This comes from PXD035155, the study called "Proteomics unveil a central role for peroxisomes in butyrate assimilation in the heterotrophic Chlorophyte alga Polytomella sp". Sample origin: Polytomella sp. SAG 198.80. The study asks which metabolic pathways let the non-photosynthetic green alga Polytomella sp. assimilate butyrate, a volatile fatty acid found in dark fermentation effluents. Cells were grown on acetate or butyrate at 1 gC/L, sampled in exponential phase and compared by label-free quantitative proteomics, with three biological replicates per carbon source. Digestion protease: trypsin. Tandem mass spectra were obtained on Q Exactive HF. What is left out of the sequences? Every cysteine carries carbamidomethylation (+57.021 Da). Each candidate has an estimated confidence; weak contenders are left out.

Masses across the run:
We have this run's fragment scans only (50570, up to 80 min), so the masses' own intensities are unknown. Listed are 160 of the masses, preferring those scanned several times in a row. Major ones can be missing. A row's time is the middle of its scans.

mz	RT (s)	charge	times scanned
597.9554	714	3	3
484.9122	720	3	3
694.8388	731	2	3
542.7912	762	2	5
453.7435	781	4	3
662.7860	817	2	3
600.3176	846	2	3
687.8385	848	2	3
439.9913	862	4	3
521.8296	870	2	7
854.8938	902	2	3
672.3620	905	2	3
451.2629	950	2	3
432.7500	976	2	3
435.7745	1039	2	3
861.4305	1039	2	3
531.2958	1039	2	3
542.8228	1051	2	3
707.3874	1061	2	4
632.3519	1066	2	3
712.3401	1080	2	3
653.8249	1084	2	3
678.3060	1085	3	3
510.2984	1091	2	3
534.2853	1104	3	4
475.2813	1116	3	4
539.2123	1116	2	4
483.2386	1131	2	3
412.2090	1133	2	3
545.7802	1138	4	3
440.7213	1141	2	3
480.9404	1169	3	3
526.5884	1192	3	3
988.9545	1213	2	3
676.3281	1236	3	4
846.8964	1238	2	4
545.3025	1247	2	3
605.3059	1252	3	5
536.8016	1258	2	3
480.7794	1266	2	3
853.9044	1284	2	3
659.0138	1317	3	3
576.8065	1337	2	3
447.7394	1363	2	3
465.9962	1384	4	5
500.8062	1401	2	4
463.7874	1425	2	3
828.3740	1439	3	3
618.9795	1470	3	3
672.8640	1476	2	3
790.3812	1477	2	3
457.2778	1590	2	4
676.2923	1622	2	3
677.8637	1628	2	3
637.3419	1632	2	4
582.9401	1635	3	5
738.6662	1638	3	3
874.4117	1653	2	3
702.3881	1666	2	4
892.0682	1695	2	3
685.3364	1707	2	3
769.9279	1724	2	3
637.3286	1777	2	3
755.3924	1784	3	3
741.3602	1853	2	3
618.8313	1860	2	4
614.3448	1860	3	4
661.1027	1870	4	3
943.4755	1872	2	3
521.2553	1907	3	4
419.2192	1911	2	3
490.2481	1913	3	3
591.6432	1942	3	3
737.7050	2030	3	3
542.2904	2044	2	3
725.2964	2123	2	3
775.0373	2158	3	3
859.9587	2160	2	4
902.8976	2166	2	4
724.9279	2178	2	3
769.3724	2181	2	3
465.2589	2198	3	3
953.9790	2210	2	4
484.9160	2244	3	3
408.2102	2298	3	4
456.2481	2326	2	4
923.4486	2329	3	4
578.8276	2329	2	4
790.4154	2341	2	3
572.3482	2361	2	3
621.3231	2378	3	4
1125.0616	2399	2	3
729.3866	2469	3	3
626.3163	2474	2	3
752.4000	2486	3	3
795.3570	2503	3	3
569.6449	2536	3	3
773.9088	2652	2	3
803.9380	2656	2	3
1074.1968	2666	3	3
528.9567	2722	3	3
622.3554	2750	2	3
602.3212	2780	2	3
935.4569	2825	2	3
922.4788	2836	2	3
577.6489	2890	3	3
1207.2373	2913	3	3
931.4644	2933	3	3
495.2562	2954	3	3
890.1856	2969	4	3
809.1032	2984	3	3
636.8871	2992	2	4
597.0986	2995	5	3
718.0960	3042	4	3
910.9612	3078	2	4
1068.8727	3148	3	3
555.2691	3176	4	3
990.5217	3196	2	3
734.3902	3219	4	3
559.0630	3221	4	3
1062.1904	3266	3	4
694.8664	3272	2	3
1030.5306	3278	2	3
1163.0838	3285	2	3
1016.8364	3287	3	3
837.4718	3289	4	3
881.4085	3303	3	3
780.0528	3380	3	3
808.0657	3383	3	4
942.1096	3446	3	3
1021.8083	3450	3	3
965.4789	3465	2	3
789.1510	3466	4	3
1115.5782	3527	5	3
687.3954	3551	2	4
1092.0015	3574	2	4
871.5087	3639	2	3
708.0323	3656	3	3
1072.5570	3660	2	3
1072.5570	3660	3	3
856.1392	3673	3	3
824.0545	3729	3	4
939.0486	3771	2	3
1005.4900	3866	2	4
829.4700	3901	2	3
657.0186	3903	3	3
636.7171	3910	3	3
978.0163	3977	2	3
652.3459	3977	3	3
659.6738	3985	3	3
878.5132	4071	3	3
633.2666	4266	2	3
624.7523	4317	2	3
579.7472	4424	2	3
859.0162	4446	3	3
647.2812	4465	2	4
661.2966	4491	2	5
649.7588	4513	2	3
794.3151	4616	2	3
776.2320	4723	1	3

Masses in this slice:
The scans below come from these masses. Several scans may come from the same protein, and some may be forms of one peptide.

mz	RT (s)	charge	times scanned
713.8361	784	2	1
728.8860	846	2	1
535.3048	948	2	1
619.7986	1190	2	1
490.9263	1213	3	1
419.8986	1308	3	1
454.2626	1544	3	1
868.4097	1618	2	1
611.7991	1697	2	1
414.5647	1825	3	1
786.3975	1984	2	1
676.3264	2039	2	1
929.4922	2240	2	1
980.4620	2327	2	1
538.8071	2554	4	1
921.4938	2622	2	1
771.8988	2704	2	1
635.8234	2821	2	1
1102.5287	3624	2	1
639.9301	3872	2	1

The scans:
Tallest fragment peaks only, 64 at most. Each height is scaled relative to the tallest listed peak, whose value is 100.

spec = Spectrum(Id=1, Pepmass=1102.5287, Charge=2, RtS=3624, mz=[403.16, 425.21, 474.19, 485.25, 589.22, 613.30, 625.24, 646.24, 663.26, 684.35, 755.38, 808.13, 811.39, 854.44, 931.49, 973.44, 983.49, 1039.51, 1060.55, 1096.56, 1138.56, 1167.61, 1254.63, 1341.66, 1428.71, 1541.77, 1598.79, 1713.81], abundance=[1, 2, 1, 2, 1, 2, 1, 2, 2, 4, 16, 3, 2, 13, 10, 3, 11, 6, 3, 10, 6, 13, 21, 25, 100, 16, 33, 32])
Assigned peaks: 403.16 = b4-H2O, 474.19 = b5-H2O, 485.25 = y3, 589.22 = b6-NH3, 613.30 = y4, 646.24 = b7-NH3, 663.26 = b7, 684.35 = y5, 755.38 = y6, 854.44 = y7, 983.49 = y8, 1096.56 = y9, 1167.61 = y10, 1254.63 = y11, 1341.66 = y12, 1428.71 = y13, 1541.77 = y14, 1598.79 = y15
ID: GFTDANGISSSALEVAAQYFR, confident, 99%
From: Imidazole glycerol phosphate synthase hisHF (PPAR00522_LOCUS16268, A0A7S0V8H8, Polytomella parva)

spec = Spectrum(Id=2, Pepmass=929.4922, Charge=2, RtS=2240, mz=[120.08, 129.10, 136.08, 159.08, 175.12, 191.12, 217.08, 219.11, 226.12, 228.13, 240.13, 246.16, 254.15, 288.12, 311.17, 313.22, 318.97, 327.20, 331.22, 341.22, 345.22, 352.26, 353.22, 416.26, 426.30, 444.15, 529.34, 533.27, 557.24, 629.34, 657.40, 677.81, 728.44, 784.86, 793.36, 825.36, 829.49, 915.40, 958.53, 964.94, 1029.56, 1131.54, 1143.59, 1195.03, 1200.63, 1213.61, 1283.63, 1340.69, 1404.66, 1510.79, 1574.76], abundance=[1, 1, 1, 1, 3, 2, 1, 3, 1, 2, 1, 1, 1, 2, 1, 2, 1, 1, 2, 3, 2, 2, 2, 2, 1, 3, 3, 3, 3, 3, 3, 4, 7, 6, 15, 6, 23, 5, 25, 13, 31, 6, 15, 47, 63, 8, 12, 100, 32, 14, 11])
Assigned peaks: 175.12 = y1, 228.13 = int. GLG, 246.16 = y2, 313.22 = a4, 341.22 = b4, 345.22 = y3, 416.26 = y4, 529.34 = y5, 657.40 = y6, 728.44 = y7, 829.49 = y8, 958.53 = y9, 1029.56 = y10, 1200.63 = y12, 1340.69 = y14-CH4SO, 1510.79 = y16-CH4SO
ID: GLLGLGM[Oxidation]GNAETAQLAVAR, confident, 99%
From: S5 DRBM domain-containing protein (PPAR00522_LOCUS2145, A0A7S0YAF8, Polytomella parva)

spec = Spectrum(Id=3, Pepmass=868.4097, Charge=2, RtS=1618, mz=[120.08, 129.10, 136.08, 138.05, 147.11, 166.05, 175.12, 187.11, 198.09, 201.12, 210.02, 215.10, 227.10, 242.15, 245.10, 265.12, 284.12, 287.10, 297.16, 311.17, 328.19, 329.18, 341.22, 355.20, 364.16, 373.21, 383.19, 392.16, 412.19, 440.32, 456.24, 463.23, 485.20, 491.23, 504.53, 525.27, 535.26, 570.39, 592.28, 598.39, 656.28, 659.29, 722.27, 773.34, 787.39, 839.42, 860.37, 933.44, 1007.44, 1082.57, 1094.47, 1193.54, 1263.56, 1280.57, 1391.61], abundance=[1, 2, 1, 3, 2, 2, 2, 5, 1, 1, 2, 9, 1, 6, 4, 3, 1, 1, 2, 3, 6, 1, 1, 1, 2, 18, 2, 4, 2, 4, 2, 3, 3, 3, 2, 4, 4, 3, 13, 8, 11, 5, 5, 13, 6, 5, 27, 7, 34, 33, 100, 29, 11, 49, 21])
Assigned peaks: 120.08 = immonium F, 129.10 = y1-H2O, 147.11 = y1, 187.11 = a2, 215.10 = b2, 227.10 = int. PE, 242.15 = int. LQ, 287.10 = int. GND, 311.17 = int. LQS-H2O, 328.19 = b3, 329.18 = int. LQS, 355.20 = y3-H2O, 373.21 = y3, 456.24 = b4, 525.27 = b5-H2O, 659.29 = y6, 773.34 = y7, 860.37 = y8, 1007.44 = y9, 1094.47 = y10, 1193.54 = y11, 1263.56 = y12-NH3, 1280.57 = y12, 1391.61 = y13-NH3
ID: DVLQSVSFSNGNDPEK, confident, 99%
From: CCT-beta (PPAR00522_LOCUS9450, A0A7S0UYV1, Polytomella parva)

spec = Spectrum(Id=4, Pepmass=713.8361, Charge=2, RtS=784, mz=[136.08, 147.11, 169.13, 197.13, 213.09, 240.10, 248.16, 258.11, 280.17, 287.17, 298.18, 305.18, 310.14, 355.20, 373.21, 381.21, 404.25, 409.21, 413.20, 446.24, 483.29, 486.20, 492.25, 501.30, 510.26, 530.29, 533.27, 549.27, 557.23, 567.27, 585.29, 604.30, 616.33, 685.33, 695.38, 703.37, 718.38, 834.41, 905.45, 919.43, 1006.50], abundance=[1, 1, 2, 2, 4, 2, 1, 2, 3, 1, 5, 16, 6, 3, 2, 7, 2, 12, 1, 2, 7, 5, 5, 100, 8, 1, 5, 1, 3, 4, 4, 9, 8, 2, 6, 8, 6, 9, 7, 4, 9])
Assigned peaks: 136.08 = immonium Y, 147.11 = y1, 240.10 = b2-H2O, 258.11 = b2, 446.24 = y4, 533.27 = y5, 585.29 = y11++, 604.30 = y6, 703.37 = y7, 834.41 = y8, 905.45 = y9, 1006.50 = y10
ID: EQYTAMVASGNQK, confident, 99%
From: S5 DRBM domain-containing protein (PPAR00522_LOCUS2145, A0A7S0YAF8, Polytomella parva)

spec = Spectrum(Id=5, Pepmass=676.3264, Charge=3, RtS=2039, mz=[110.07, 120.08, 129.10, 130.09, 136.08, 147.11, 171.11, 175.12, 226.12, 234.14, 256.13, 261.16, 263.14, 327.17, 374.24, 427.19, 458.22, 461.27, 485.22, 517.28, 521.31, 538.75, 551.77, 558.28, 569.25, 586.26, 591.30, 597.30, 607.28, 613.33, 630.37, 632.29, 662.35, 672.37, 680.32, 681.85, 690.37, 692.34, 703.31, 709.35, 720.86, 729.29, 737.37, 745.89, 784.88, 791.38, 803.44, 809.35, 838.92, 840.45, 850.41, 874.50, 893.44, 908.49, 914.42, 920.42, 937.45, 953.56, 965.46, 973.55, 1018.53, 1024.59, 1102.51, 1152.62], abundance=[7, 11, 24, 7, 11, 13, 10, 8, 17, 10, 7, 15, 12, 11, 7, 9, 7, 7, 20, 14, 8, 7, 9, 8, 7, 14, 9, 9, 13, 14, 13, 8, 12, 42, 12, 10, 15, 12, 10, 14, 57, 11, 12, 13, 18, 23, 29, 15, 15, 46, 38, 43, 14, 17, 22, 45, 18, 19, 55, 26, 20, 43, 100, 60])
Assigned peaks: 110.07 = immonium H, 120.08 = immonium F, 129.10 = y1-H2O, 130.09 = y1-NH3, 147.11 = y1, 171.11 = a2, 226.12 = int. PGA, 256.13 = b3, 261.16 = y2, 327.17 = b4, 374.24 = y3, 521.31 = y4, 586.26 = b7, 607.28 = y10-NH3++, 720.86 = y12++, 784.88 = y14++, 850.41 = y7, 914.42 = y17++, 965.46 = y8, 1102.51 = y9
ID: TPGAMGAPIQHDAEEFLNK picked at isotope +1, confident, 99%
From: ubiquitinyl hydrolase 1 (PPAR00522_LOCUS21236, A0A7S0VV50, Polytomella parva)

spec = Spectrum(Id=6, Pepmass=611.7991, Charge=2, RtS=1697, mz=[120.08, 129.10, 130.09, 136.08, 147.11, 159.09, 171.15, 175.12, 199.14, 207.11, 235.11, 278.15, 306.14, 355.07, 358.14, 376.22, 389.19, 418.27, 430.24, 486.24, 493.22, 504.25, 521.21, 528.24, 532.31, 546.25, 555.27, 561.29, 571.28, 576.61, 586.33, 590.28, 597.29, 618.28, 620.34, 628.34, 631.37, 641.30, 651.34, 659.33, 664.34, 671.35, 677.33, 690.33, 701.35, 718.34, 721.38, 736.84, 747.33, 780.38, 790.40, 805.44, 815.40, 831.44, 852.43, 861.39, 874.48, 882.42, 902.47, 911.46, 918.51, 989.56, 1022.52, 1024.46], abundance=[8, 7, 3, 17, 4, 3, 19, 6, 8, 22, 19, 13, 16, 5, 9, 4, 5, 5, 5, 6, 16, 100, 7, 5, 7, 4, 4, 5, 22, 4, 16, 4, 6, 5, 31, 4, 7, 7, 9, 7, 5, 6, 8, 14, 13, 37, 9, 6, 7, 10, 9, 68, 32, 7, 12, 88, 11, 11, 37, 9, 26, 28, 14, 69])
Assigned peaks: 129.10 = y1-H2O, 130.09 = y1-NH3, 136.08 = immonium Y, 147.11 = y1, 159.09 = immonium W, 171.15 = a2, 199.14 = b2, 278.15 = y2, 358.14 = int. PEM, 389.19 = y3-H2O, 486.24 = y4-H2O, 504.25 = y4, 690.33 = y5, 861.39 = y8, 1024.46 = y9
ID: VVYGGGWPEMK, confident, 99%
From: CCT-beta (PPAR00522_LOCUS9450, A0A7S0UYV1, Polytomella parva)
Another precursor seems to contribute: SFALSSVNSAIK, 2+, precursor 612.33. Ions: 235.11 = b2, 306.14 = b3, 418.27 = y4, 532.31 = y5, 631.37 = y6, 805.44 = y8, 989.56 = y10

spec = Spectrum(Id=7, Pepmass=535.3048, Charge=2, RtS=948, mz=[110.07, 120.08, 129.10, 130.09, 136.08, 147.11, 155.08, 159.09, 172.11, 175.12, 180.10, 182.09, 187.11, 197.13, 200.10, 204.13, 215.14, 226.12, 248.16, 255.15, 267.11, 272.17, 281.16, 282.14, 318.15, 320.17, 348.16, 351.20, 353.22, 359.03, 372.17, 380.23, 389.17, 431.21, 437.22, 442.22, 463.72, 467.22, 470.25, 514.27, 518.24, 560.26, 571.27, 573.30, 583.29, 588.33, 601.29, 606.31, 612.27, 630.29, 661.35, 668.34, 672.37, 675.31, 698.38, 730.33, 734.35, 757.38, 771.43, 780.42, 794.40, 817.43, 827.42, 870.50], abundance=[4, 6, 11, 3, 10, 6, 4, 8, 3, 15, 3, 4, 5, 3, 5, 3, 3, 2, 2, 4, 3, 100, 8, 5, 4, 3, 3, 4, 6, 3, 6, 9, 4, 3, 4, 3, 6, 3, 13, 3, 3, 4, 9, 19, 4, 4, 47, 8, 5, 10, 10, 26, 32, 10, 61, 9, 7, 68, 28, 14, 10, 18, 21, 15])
Assigned peaks: 172.11 = a2, 175.12 = y1, 182.09 = b2-H2O, 200.10 = b2, 255.15 = y2-NH3, 272.17 = y2, 281.16 = b3-H2O, 282.14 = b3-NH3, 380.23 = b4-H2O, 573.30 = y5, 672.37 = y6, 771.43 = y7, 780.42 = b8-H2O, 870.50 = y8
ID: QAVVVSVDPR, confident, 99%
From: Imidazole glycerol phosphate synthase hisHF (PPAR00522_LOCUS16268, A0A7S0V8H8, Polytomella parva)

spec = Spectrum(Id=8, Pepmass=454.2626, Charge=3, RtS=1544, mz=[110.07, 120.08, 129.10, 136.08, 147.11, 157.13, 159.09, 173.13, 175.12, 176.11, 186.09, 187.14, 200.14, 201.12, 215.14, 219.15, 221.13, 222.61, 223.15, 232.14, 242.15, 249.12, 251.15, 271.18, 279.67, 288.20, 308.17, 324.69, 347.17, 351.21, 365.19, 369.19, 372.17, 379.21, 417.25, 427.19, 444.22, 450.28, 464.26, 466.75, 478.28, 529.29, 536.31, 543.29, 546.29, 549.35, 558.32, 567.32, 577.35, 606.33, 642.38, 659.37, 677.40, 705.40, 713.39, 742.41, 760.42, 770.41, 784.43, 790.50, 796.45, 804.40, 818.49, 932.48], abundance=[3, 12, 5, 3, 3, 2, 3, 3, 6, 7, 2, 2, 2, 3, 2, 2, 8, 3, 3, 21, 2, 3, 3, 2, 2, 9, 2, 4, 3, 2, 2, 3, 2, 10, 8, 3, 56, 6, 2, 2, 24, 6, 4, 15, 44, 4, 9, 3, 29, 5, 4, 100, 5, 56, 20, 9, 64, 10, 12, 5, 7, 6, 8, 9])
Assigned peaks: 110.07 = immonium H, 175.12 = y1, 222.61 = y4++, 223.15 = a2, 232.14 = y2, 242.15 = int. IGA, 251.15 = b2, 308.17 = b3, 324.69 = b7++, 347.17 = y3, 351.21 = a4, 379.21 = b4, 427.19 = y4-NH3, 444.22 = y4, 450.28 = b10-H2O++, 478.28 = b5, 543.29 = y5, 549.35 = a6, 577.35 = b6, 677.40 = a8, 705.40 = b8, 713.39 = y7, 784.43 = y8, 790.50 = a9, 818.49 = b9
ID: HIGAVVAGLVPDGR, confident, 99%
From: Proteasome subunit alpha type-3 (PPAR00522_LOCUS13805, A0A7S0YIX0, Polytomella parva)

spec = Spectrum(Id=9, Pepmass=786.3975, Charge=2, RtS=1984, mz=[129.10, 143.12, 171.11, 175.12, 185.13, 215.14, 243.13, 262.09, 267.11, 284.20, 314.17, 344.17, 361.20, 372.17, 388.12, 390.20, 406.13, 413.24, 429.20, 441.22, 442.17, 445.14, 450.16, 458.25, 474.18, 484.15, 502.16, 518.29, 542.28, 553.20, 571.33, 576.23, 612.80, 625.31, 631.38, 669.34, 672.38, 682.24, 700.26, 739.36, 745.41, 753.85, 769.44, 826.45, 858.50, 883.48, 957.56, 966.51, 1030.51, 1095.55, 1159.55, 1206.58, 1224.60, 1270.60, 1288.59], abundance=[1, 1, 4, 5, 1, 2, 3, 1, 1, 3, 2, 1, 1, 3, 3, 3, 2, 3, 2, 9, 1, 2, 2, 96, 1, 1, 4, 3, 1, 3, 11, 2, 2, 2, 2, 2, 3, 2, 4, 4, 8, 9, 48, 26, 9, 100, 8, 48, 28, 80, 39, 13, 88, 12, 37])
Assigned peaks: 143.12 = int. AV-CO, 171.11 = int. AV, 175.12 = y1, 185.13 = b2, 215.14 = int. TI, 284.20 = b3, 344.17 = y2-NH3, 361.20 = y2, 388.12 = int. EEM[Oxidation]-H2O, 406.13 = int. EEM[Oxidation], 413.24 = b4, 429.20 = int. AVEE, 441.22 = y3-NH3, 458.25 = y3, 542.28 = b5, 571.33 = y4, 625.31 = b6-CH4SO, 672.38 = y5, 739.36 = b8-CH4SO, 769.44 = y6, 826.45 = y7, 883.48 = y8, 966.51 = y9-CH4SO, 1030.51 = y9, 1095.55 = y10-CH4SO, 1159.55 = y10, 1224.60 = y11-CH4SO, 1288.59 = y11
ID: IAVEEM[Oxidation]GGPTIPWR, likely, 75%; something unlisted, unlikely, 25%

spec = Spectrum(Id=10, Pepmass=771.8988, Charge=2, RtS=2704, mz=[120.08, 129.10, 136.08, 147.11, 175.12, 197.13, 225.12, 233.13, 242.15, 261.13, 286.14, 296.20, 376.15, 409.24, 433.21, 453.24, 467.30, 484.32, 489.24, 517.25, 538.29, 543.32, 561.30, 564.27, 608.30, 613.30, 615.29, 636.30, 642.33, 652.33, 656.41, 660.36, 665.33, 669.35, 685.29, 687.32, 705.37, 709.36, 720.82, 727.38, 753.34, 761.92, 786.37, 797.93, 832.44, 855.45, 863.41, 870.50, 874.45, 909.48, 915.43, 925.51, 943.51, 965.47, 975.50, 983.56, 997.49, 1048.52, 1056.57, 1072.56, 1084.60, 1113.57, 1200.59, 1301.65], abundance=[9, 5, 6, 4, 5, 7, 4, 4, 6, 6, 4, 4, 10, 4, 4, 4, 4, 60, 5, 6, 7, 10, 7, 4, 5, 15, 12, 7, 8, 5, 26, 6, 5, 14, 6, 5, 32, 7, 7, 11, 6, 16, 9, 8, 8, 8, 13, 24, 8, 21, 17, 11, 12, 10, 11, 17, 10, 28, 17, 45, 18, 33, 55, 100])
Assigned peaks: 120.08 = immonium F, 136.08 = immonium Y, 175.12 = y1, 225.12 = b2-NH3, 242.15 = b2, 376.15 = int. YDP, 467.30 = y4-NH3, 484.32 = y4, 642.33 = y11-H2O++, 909.48 = y7, 1056.57 = y8, 1113.57 = y9, 1200.59 = y10, 1301.65 = y11
ID: LQTSGFFYDPVLR, confident, 99%
From: Radial spoke protein 3 (PPAR00522_LOCUS11079, A0A7S0YGA2, Polytomella parva)

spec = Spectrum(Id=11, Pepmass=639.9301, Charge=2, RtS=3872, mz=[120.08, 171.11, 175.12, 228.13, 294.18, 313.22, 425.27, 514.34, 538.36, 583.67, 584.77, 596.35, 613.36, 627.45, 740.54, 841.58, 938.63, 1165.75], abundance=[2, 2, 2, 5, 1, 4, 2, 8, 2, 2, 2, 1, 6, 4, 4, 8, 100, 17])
Assigned peaks: 171.11 = b2, 175.12 = y1, 228.13 = b3, 425.27 = int. LPTL, 538.36 = int. PTLLL, 627.45 = y5, 740.54 = y6, 841.58 = y7, 938.63 = y8, 1165.75 = y11
ID: IGGLPTLLLILR, confident, 99%
From: Nucleotide exchange factor Fes1 domain-containing protein (PPAR00522_LOCUS22437, A0A7S0VY40, Polytomella parva)

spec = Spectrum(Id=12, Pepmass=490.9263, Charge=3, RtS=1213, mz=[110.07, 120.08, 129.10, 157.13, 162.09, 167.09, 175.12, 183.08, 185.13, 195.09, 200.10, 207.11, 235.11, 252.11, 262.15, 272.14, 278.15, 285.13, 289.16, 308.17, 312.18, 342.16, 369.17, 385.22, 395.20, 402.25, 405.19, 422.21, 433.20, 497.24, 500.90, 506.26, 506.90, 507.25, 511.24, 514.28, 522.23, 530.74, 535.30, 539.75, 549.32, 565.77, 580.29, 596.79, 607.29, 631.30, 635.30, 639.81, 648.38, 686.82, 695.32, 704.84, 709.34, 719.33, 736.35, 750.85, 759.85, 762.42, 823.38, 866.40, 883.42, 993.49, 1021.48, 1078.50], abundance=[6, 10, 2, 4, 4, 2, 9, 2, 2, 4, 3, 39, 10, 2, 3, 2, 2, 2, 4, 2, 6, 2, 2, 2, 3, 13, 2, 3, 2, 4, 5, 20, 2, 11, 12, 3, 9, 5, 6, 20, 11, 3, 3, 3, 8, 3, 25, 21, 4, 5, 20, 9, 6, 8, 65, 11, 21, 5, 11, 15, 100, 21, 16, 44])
Assigned peaks: 110.07 = immonium H, 120.08 = immonium F, 175.12 = y1, 272.14 = y2-NH3, 289.16 = y2, 385.22 = y3-NH3, 402.25 = y3, 535.30 = b5, 549.32 = y4, 565.77 = y9++, 648.38 = b6, 709.34 = y5, 762.42 = b7, 823.38 = y6, 993.49 = y8
ID: IINHGINCFINR, confident, 99%
From: CCT-beta (PPAR00522_LOCUS9450, A0A7S0UYV1, Polytomella parva)

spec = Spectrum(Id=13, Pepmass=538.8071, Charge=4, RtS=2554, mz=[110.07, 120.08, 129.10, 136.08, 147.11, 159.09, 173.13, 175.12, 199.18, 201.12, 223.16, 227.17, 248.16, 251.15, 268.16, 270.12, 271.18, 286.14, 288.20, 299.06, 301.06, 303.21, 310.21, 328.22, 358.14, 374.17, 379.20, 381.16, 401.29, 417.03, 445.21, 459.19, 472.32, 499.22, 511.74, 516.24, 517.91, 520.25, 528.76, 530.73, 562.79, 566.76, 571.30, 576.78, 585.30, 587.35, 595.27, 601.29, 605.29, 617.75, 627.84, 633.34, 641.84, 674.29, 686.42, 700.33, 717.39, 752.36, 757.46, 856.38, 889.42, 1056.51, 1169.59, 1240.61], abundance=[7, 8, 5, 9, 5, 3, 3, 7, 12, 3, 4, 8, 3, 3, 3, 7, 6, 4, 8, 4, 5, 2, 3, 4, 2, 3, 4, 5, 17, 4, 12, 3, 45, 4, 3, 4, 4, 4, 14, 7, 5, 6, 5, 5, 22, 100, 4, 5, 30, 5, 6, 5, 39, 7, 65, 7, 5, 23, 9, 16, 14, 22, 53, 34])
Assigned peaks: 110.07 = immonium H, 120.08 = immonium F, 173.13 = int. TV-CO, 175.12 = y1, 199.18 = a2, 201.12 = int. TV, 227.17 = b2, 271.18 = y2-NH3, 286.14 = int. AVD, 288.20 = y2, 310.21 = b3-H2O, 328.22 = b3, 401.29 = y3, 472.32 = y4, 587.35 = y5, 641.84 = b11++, 686.42 = y6, 757.46 = y7
ID: ILTVEKEHFANLAVDAILR, confident, 99%
From: CCT-beta (PPAR00522_LOCUS9450, A0A7S0UYV1, Polytomella parva)

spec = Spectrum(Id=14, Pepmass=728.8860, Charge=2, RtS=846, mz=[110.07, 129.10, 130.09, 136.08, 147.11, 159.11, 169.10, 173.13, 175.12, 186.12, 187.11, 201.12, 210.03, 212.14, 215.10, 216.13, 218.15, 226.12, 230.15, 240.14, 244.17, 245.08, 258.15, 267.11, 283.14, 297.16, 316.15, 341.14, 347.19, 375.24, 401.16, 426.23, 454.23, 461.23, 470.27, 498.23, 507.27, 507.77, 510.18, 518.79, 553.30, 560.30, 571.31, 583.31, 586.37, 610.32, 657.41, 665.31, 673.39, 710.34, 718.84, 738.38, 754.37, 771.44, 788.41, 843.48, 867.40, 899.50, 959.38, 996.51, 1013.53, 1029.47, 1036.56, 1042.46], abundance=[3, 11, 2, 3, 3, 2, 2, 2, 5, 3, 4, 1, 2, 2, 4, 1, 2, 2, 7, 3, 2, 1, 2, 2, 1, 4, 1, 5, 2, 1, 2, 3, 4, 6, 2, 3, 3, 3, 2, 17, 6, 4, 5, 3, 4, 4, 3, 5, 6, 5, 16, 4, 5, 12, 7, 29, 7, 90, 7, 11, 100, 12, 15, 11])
Assigned peaks: 129.10 = y1-H2O, 130.09 = y1-NH3, 147.11 = y1, 187.11 = a2, 215.10 = b2, 258.15 = y2-H2O, 316.15 = b3, 341.14 = int. PQD, 347.19 = y3, 426.23 = b4-H2O, 454.23 = int. PQDI, 461.23 = y4, 507.27 = y9++, 553.30 = int. PQDIV, 560.30 = y5, 571.31 = y10++, 673.39 = y6, 788.41 = y7, 996.51 = y9-NH3, 1013.53 = y9
ID: DVTKPQDIVNAEK, confident, 99%
From: Imidazole glycerol phosphate synthase hisHF (PPAR00522_LOCUS16268, A0A7S0V8H8, Polytomella parva)

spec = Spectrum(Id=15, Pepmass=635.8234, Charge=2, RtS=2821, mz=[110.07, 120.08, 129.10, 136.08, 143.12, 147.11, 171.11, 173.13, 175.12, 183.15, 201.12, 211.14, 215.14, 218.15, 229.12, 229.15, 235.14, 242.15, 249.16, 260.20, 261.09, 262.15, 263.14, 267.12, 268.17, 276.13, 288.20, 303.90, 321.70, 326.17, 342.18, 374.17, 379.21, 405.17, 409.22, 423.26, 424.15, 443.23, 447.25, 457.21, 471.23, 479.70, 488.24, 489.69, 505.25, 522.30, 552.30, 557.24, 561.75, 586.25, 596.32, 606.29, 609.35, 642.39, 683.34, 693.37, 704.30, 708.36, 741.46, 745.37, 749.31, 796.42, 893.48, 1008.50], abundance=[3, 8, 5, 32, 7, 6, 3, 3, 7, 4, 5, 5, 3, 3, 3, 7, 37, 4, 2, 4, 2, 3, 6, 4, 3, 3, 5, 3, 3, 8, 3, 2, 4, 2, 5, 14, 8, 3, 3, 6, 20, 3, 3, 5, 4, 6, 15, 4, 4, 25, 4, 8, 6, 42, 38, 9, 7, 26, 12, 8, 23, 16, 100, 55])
Assigned peaks: 129.10 = y1-H2O, 136.08 = immonium Y, 147.11 = y1, 183.15 = int. PL-CO, 211.14 = int. PL, 235.14 = a2, 260.20 = y2, 261.09 = int. ME, 263.14 = b2, 326.17 = int. DPL, 342.18 = int. PLM, 423.26 = y3, 424.15 = int. MEY, 447.25 = y7++, 457.21 = b4-H2O, 552.30 = y4, 683.34 = y5, 796.42 = y6, 893.48 = y7, 1008.50 = y8
ID: YVDPLMEYLK, confident, 99%
From: Imidazole glycerol phosphate synthase hisHF (PPAR00522_LOCUS16268, A0A7S0V8H8, Polytomella parva)

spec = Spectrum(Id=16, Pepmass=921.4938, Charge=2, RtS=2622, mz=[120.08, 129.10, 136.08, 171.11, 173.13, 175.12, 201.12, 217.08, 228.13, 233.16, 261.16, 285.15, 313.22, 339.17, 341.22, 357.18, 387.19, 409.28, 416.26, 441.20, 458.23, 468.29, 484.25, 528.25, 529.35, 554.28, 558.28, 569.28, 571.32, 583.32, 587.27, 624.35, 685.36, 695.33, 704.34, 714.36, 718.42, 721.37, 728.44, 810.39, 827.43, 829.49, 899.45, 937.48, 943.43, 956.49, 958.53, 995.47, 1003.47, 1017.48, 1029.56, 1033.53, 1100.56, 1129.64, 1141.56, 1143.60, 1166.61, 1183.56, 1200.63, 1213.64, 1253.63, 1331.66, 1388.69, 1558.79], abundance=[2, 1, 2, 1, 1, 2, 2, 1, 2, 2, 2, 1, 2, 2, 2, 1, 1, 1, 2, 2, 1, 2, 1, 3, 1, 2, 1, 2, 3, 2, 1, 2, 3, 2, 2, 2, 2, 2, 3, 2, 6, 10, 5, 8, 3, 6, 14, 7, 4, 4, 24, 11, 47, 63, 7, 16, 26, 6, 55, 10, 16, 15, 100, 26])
Relative to scan 2, this peptide measures about 16.00 Da lighter. The peaks in common include that scan's y1, y4, y5, y7, y8, y9, y10 and y12.
Assigned peaks: 171.11 = b2, 175.12 = y1, 228.13 = int. GLG, 313.22 = a4, 341.22 = b4, 416.26 = y4, 529.35 = y5, 624.35 = b7-H2O, 728.44 = y7, 827.43 = y17-H2O++, 829.49 = y8, 958.53 = y9, 1029.56 = y10, 1143.60 = y11, 1200.63 = y12, 1331.66 = y13, 1388.69 = y14, 1558.79 = y16
ID: GLLGLGMGNAETAQLAVAR, confident, 99%
From: S5 DRBM domain-containing protein (PPAR00522_LOCUS2145, A0A7S0YAF8, Polytomella parva)

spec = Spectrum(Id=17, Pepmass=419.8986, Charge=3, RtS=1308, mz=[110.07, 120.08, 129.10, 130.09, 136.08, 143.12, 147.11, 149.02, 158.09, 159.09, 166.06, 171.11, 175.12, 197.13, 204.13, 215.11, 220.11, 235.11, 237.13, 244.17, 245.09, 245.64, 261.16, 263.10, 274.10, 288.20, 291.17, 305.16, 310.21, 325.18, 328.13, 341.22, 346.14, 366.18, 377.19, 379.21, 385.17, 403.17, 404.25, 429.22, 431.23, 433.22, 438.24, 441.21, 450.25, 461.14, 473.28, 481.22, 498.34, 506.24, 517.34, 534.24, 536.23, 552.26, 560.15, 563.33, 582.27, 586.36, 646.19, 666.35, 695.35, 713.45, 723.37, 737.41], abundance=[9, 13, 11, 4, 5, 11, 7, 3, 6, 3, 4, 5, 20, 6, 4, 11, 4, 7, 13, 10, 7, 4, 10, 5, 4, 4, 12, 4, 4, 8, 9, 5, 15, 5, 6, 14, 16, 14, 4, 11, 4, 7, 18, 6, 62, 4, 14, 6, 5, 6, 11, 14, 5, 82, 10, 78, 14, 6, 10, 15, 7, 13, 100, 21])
Assigned peaks: 110.07 = immonium H, 120.08 = immonium F, 158.09 = y1-NH3, 175.12 = y1, 237.13 = b2, 305.16 = y2-NH3, 328.13 = int. PM[Oxidation]T-H2O, 346.14 = int. PM[Oxidation]T, 379.21 = y3, 431.23 = b8-H2O++, 433.22 = y4-NH3, 450.25 = y4, 481.22 = b4, 563.33 = y5, 582.27 = b5, 695.35 = b6
ID: VHPM[Oxidation]TIIAGFR, confident, 99%
From: CCT-beta (PPAR00522_LOCUS9450, A0A7S0UYV1, Polytomella parva)

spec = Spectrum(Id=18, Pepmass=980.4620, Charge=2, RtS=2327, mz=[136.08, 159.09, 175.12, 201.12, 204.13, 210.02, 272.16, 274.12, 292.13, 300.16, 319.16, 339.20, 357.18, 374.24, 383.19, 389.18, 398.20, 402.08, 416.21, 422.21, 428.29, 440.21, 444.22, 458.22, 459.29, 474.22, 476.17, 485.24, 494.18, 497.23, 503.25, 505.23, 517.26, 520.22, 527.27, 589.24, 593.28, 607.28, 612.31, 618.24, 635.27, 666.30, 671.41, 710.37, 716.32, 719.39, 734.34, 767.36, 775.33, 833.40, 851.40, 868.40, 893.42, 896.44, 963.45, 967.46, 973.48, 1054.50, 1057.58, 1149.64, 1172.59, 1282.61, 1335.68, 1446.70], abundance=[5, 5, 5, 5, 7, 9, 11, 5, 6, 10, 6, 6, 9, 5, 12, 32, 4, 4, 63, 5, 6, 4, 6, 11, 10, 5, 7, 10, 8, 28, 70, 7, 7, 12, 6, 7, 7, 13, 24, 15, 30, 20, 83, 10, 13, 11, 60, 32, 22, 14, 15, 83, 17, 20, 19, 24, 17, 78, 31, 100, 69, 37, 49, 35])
Assigned peaks: 136.08 = immonium Y, 204.13 = y2, 272.16 = a3, 300.16 = b3, 319.16 = y3, 357.18 = b4, 398.20 = y4-H2O, 416.21 = y4, 440.21 = b5-H2O, 458.22 = b5, 485.24 = y5-H2O, 497.23 = b6-H2O, 503.25 = y5, 666.30 = y6, 767.36 = y7, 775.33 = b8-H2O, 868.40 = y8, 967.46 = y9, 1054.50 = y10, 1282.61 = y12
ID: [Acetyl]-SGIGTGYDLSVTTYSPDGK, confident, 99%
From: Proteasome subunit alpha type-3 (PPAR00522_LOCUS13805, A0A7S0YIX0, Polytomella parva)
Another precursor seems to contribute: VEGPLQYDASIDPSIAGVK, 2+, precursor 980.01. Ions: 374.24 = y4, 383.19 = b4, 671.41 = y7, 1335.68 = y13

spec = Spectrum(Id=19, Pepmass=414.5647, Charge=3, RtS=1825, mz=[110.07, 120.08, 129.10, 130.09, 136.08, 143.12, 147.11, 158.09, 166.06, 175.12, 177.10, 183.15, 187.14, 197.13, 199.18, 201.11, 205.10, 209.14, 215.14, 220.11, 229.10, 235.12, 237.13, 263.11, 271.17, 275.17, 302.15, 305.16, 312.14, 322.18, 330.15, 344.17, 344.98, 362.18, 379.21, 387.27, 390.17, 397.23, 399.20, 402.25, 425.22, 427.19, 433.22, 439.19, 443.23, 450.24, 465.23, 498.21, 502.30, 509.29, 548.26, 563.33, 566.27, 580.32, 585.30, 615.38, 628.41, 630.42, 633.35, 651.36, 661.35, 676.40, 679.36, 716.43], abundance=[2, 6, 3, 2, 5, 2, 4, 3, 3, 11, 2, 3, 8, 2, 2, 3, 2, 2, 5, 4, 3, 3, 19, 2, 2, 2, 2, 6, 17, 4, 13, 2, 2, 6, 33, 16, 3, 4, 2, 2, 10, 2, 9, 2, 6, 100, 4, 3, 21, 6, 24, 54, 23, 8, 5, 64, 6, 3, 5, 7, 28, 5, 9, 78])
Compared with scan 17, the neutral mass is about 16.00 Da lighter. The peaks in common include scan 17's b2, y1, y3, y4 and y5. Shifted by that mass: scan 17's b4 to 465.23, b5 to 566.27, b6 to 679.36.
Assigned peaks: 110.07 = immonium H, 120.08 = immonium F, 158.09 = y1-NH3, 175.12 = y1, 177.10 = int. GF-CO, 187.14 = int. TI-CO, 197.13 = int. TI-H2O, 205.10 = int. GF, 209.14 = a2, 215.14 = int. TI, 229.10 = int. PM, 235.12 = int. HP, 237.13 = b2, 305.16 = y2-NH3, 312.14 = int. PMT-H2O, 322.18 = y2, 330.15 = int. PMT, 362.18 = y3-NH3, 379.21 = y3, 433.22 = y4-NH3, 443.23 = int. PMTI, 450.24 = y4, 465.23 = b4, 548.26 = b5-H2O, 563.33 = y5, 566.27 = b5, 661.35 = b6-H2O, 679.36 = b6
ID: VHPMTIIAGFR, confident, 99%
From: CCT-beta (PPAR00522_LOCUS9450, A0A7S0UYV1, Polytomella parva)

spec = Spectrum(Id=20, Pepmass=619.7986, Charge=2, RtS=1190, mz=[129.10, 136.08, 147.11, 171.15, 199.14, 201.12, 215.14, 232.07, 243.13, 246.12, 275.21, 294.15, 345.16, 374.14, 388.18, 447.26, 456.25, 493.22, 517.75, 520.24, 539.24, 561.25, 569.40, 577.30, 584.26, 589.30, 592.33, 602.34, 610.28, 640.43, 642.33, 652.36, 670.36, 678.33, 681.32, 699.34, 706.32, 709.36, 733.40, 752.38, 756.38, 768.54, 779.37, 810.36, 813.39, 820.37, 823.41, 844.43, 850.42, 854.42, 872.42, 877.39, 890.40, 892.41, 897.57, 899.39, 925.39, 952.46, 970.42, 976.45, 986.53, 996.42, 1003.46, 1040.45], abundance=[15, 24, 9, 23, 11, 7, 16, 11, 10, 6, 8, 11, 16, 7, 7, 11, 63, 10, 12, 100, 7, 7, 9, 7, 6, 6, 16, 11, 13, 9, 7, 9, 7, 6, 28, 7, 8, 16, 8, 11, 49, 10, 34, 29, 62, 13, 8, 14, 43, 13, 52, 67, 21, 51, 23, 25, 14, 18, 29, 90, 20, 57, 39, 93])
Relative to scan 6, this peptide measures about 16.00 Da heavier. The peaks in common include that scan's b2 and y1. Moved by the same mass: scan 6's y2 to 294.15, y4 to 520.24, y5 to 706.32, y8 to 877.39, y9 to 1040.45.
Assigned peaks: 129.10 = y1-H2O, 136.08 = immonium Y, 147.11 = y1, 171.15 = a2, 199.14 = b2, 294.15 = y2, 374.14 = int. PEM[Oxidation], 456.25 = y4-CH4SO, 520.24 = y4, 699.34 = y6-CH4SO, 706.32 = y5, 813.39 = y8-CH4SO, 820.37 = y7, 877.39 = y8, 976.45 = y9-CH4SO, 1040.45 = y9
ID: VVYGGGWPEM[Oxidation]K, confident, 99%
From: CCT-beta (PPAR00522_LOCUS9450, A0A7S0UYV1, Polytomella parva)

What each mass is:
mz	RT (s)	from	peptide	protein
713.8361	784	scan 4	EQYTAMVASGNQK	S5 DRBM domain-containing protein (A0A7S0YAF8)
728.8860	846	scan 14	DVTKPQDIVNAEK	Imidazole glycerol phosphate synthase hisHF (A0A7S0V8H8)
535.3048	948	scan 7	QAVVVSVDPR	Imidazole glycerol phosphate synthase hisHF (A0A7S0V8H8)
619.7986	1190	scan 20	VVYGGGWPEM[Oxidation]K	CCT-beta (A0A7S0UYV1)
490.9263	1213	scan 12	IINHGINCFINR	CCT-beta (A0A7S0UYV1)
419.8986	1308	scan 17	VHPM[Oxidation]TIIAGFR	CCT-beta (A0A7S0UYV1)
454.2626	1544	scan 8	HIGAVVAGLVPDGR	Proteasome subunit alpha type-3 (A0A7S0YIX0)
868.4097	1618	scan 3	DVLQSVSFSNGNDPEK	CCT-beta (A0A7S0UYV1)
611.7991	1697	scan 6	VVYGGGWPEMK	CCT-beta (A0A7S0UYV1)
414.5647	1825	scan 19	VHPMTIIAGFR	CCT-beta (A0A7S0UYV1)
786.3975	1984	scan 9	IAVEEM[Oxidation]GGPTIPWR (uncertain)	-
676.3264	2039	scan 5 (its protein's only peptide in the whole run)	TPGAMGAPIQHDAEEFLNK picked at isotope +1	ubiquitinyl hydrolase 1 (A0A7S0VV50) (rests on one peptide)
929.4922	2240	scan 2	GLLGLGM[Oxidation]GNAETAQLAVAR	S5 DRBM domain-containing protein (A0A7S0YAF8)
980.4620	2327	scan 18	[Acetyl]-SGIGTGYDLSVTTYSPDGK	Proteasome subunit alpha type-3 (A0A7S0YIX0)
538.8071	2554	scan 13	ILTVEKEHFANLAVDAILR	CCT-beta (A0A7S0UYV1)
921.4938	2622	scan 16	GLLGLGMGNAETAQLAVAR	S5 DRBM domain-containing protein (A0A7S0YAF8)
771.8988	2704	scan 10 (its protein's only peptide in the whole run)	LQTSGFFYDPVLR	Radial spoke protein 3 (A0A7S0YGA2) (rests on one peptide)
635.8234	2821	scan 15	YVDPLMEYLK	Imidazole glycerol phosphate synthase hisHF (A0A7S0V8H8)
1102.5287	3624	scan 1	GFTDANGISSSALEVAAQYFR	Imidazole glycerol phosphate synthase hisHF (A0A7S0V8H8)
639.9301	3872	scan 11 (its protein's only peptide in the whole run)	IGGLPTLLLILR	Nucleotide exchange factor Fes1 domain-containing protein (A0A7S0VY40) (rests on one peptide)

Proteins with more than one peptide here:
- Scans 1, 7, 14 and 15: 4 peptides of Imidazole glycerol phosphate synthase hisHF (PPAR00522_LOCUS16268, A0A7S0V8H8, Polytomella parva). These scans cover residues 68-80, 101-110, 364-384 and 426-435 of its 580 residues.
- Scans 2, 4 and 16: 2 peptides of S5 DRBM domain-containing protein (PPAR00522_LOCUS2145, A0A7S0YAF8, Polytomella parva). These scans cover residues 200-231 of its 361 residues.
- Scans 3, 6, 12, 13, 17, 19 and 20: 5 peptides of CCT-beta (PPAR00522_LOCUS9450, A0A7S0UYV1, Polytomella parva). These scans cover residues 121-131, 139-154, 171-189, 282-293 and 406-416 of its 530 residues.
- Scans 8 and 18: 2 peptides of Proteasome subunit alpha type-3 (PPAR00522_LOCUS13805, A0A7S0YIX0, Polytomella parva). These scans cover residues 2-20 and 73-86 of its 251 residues.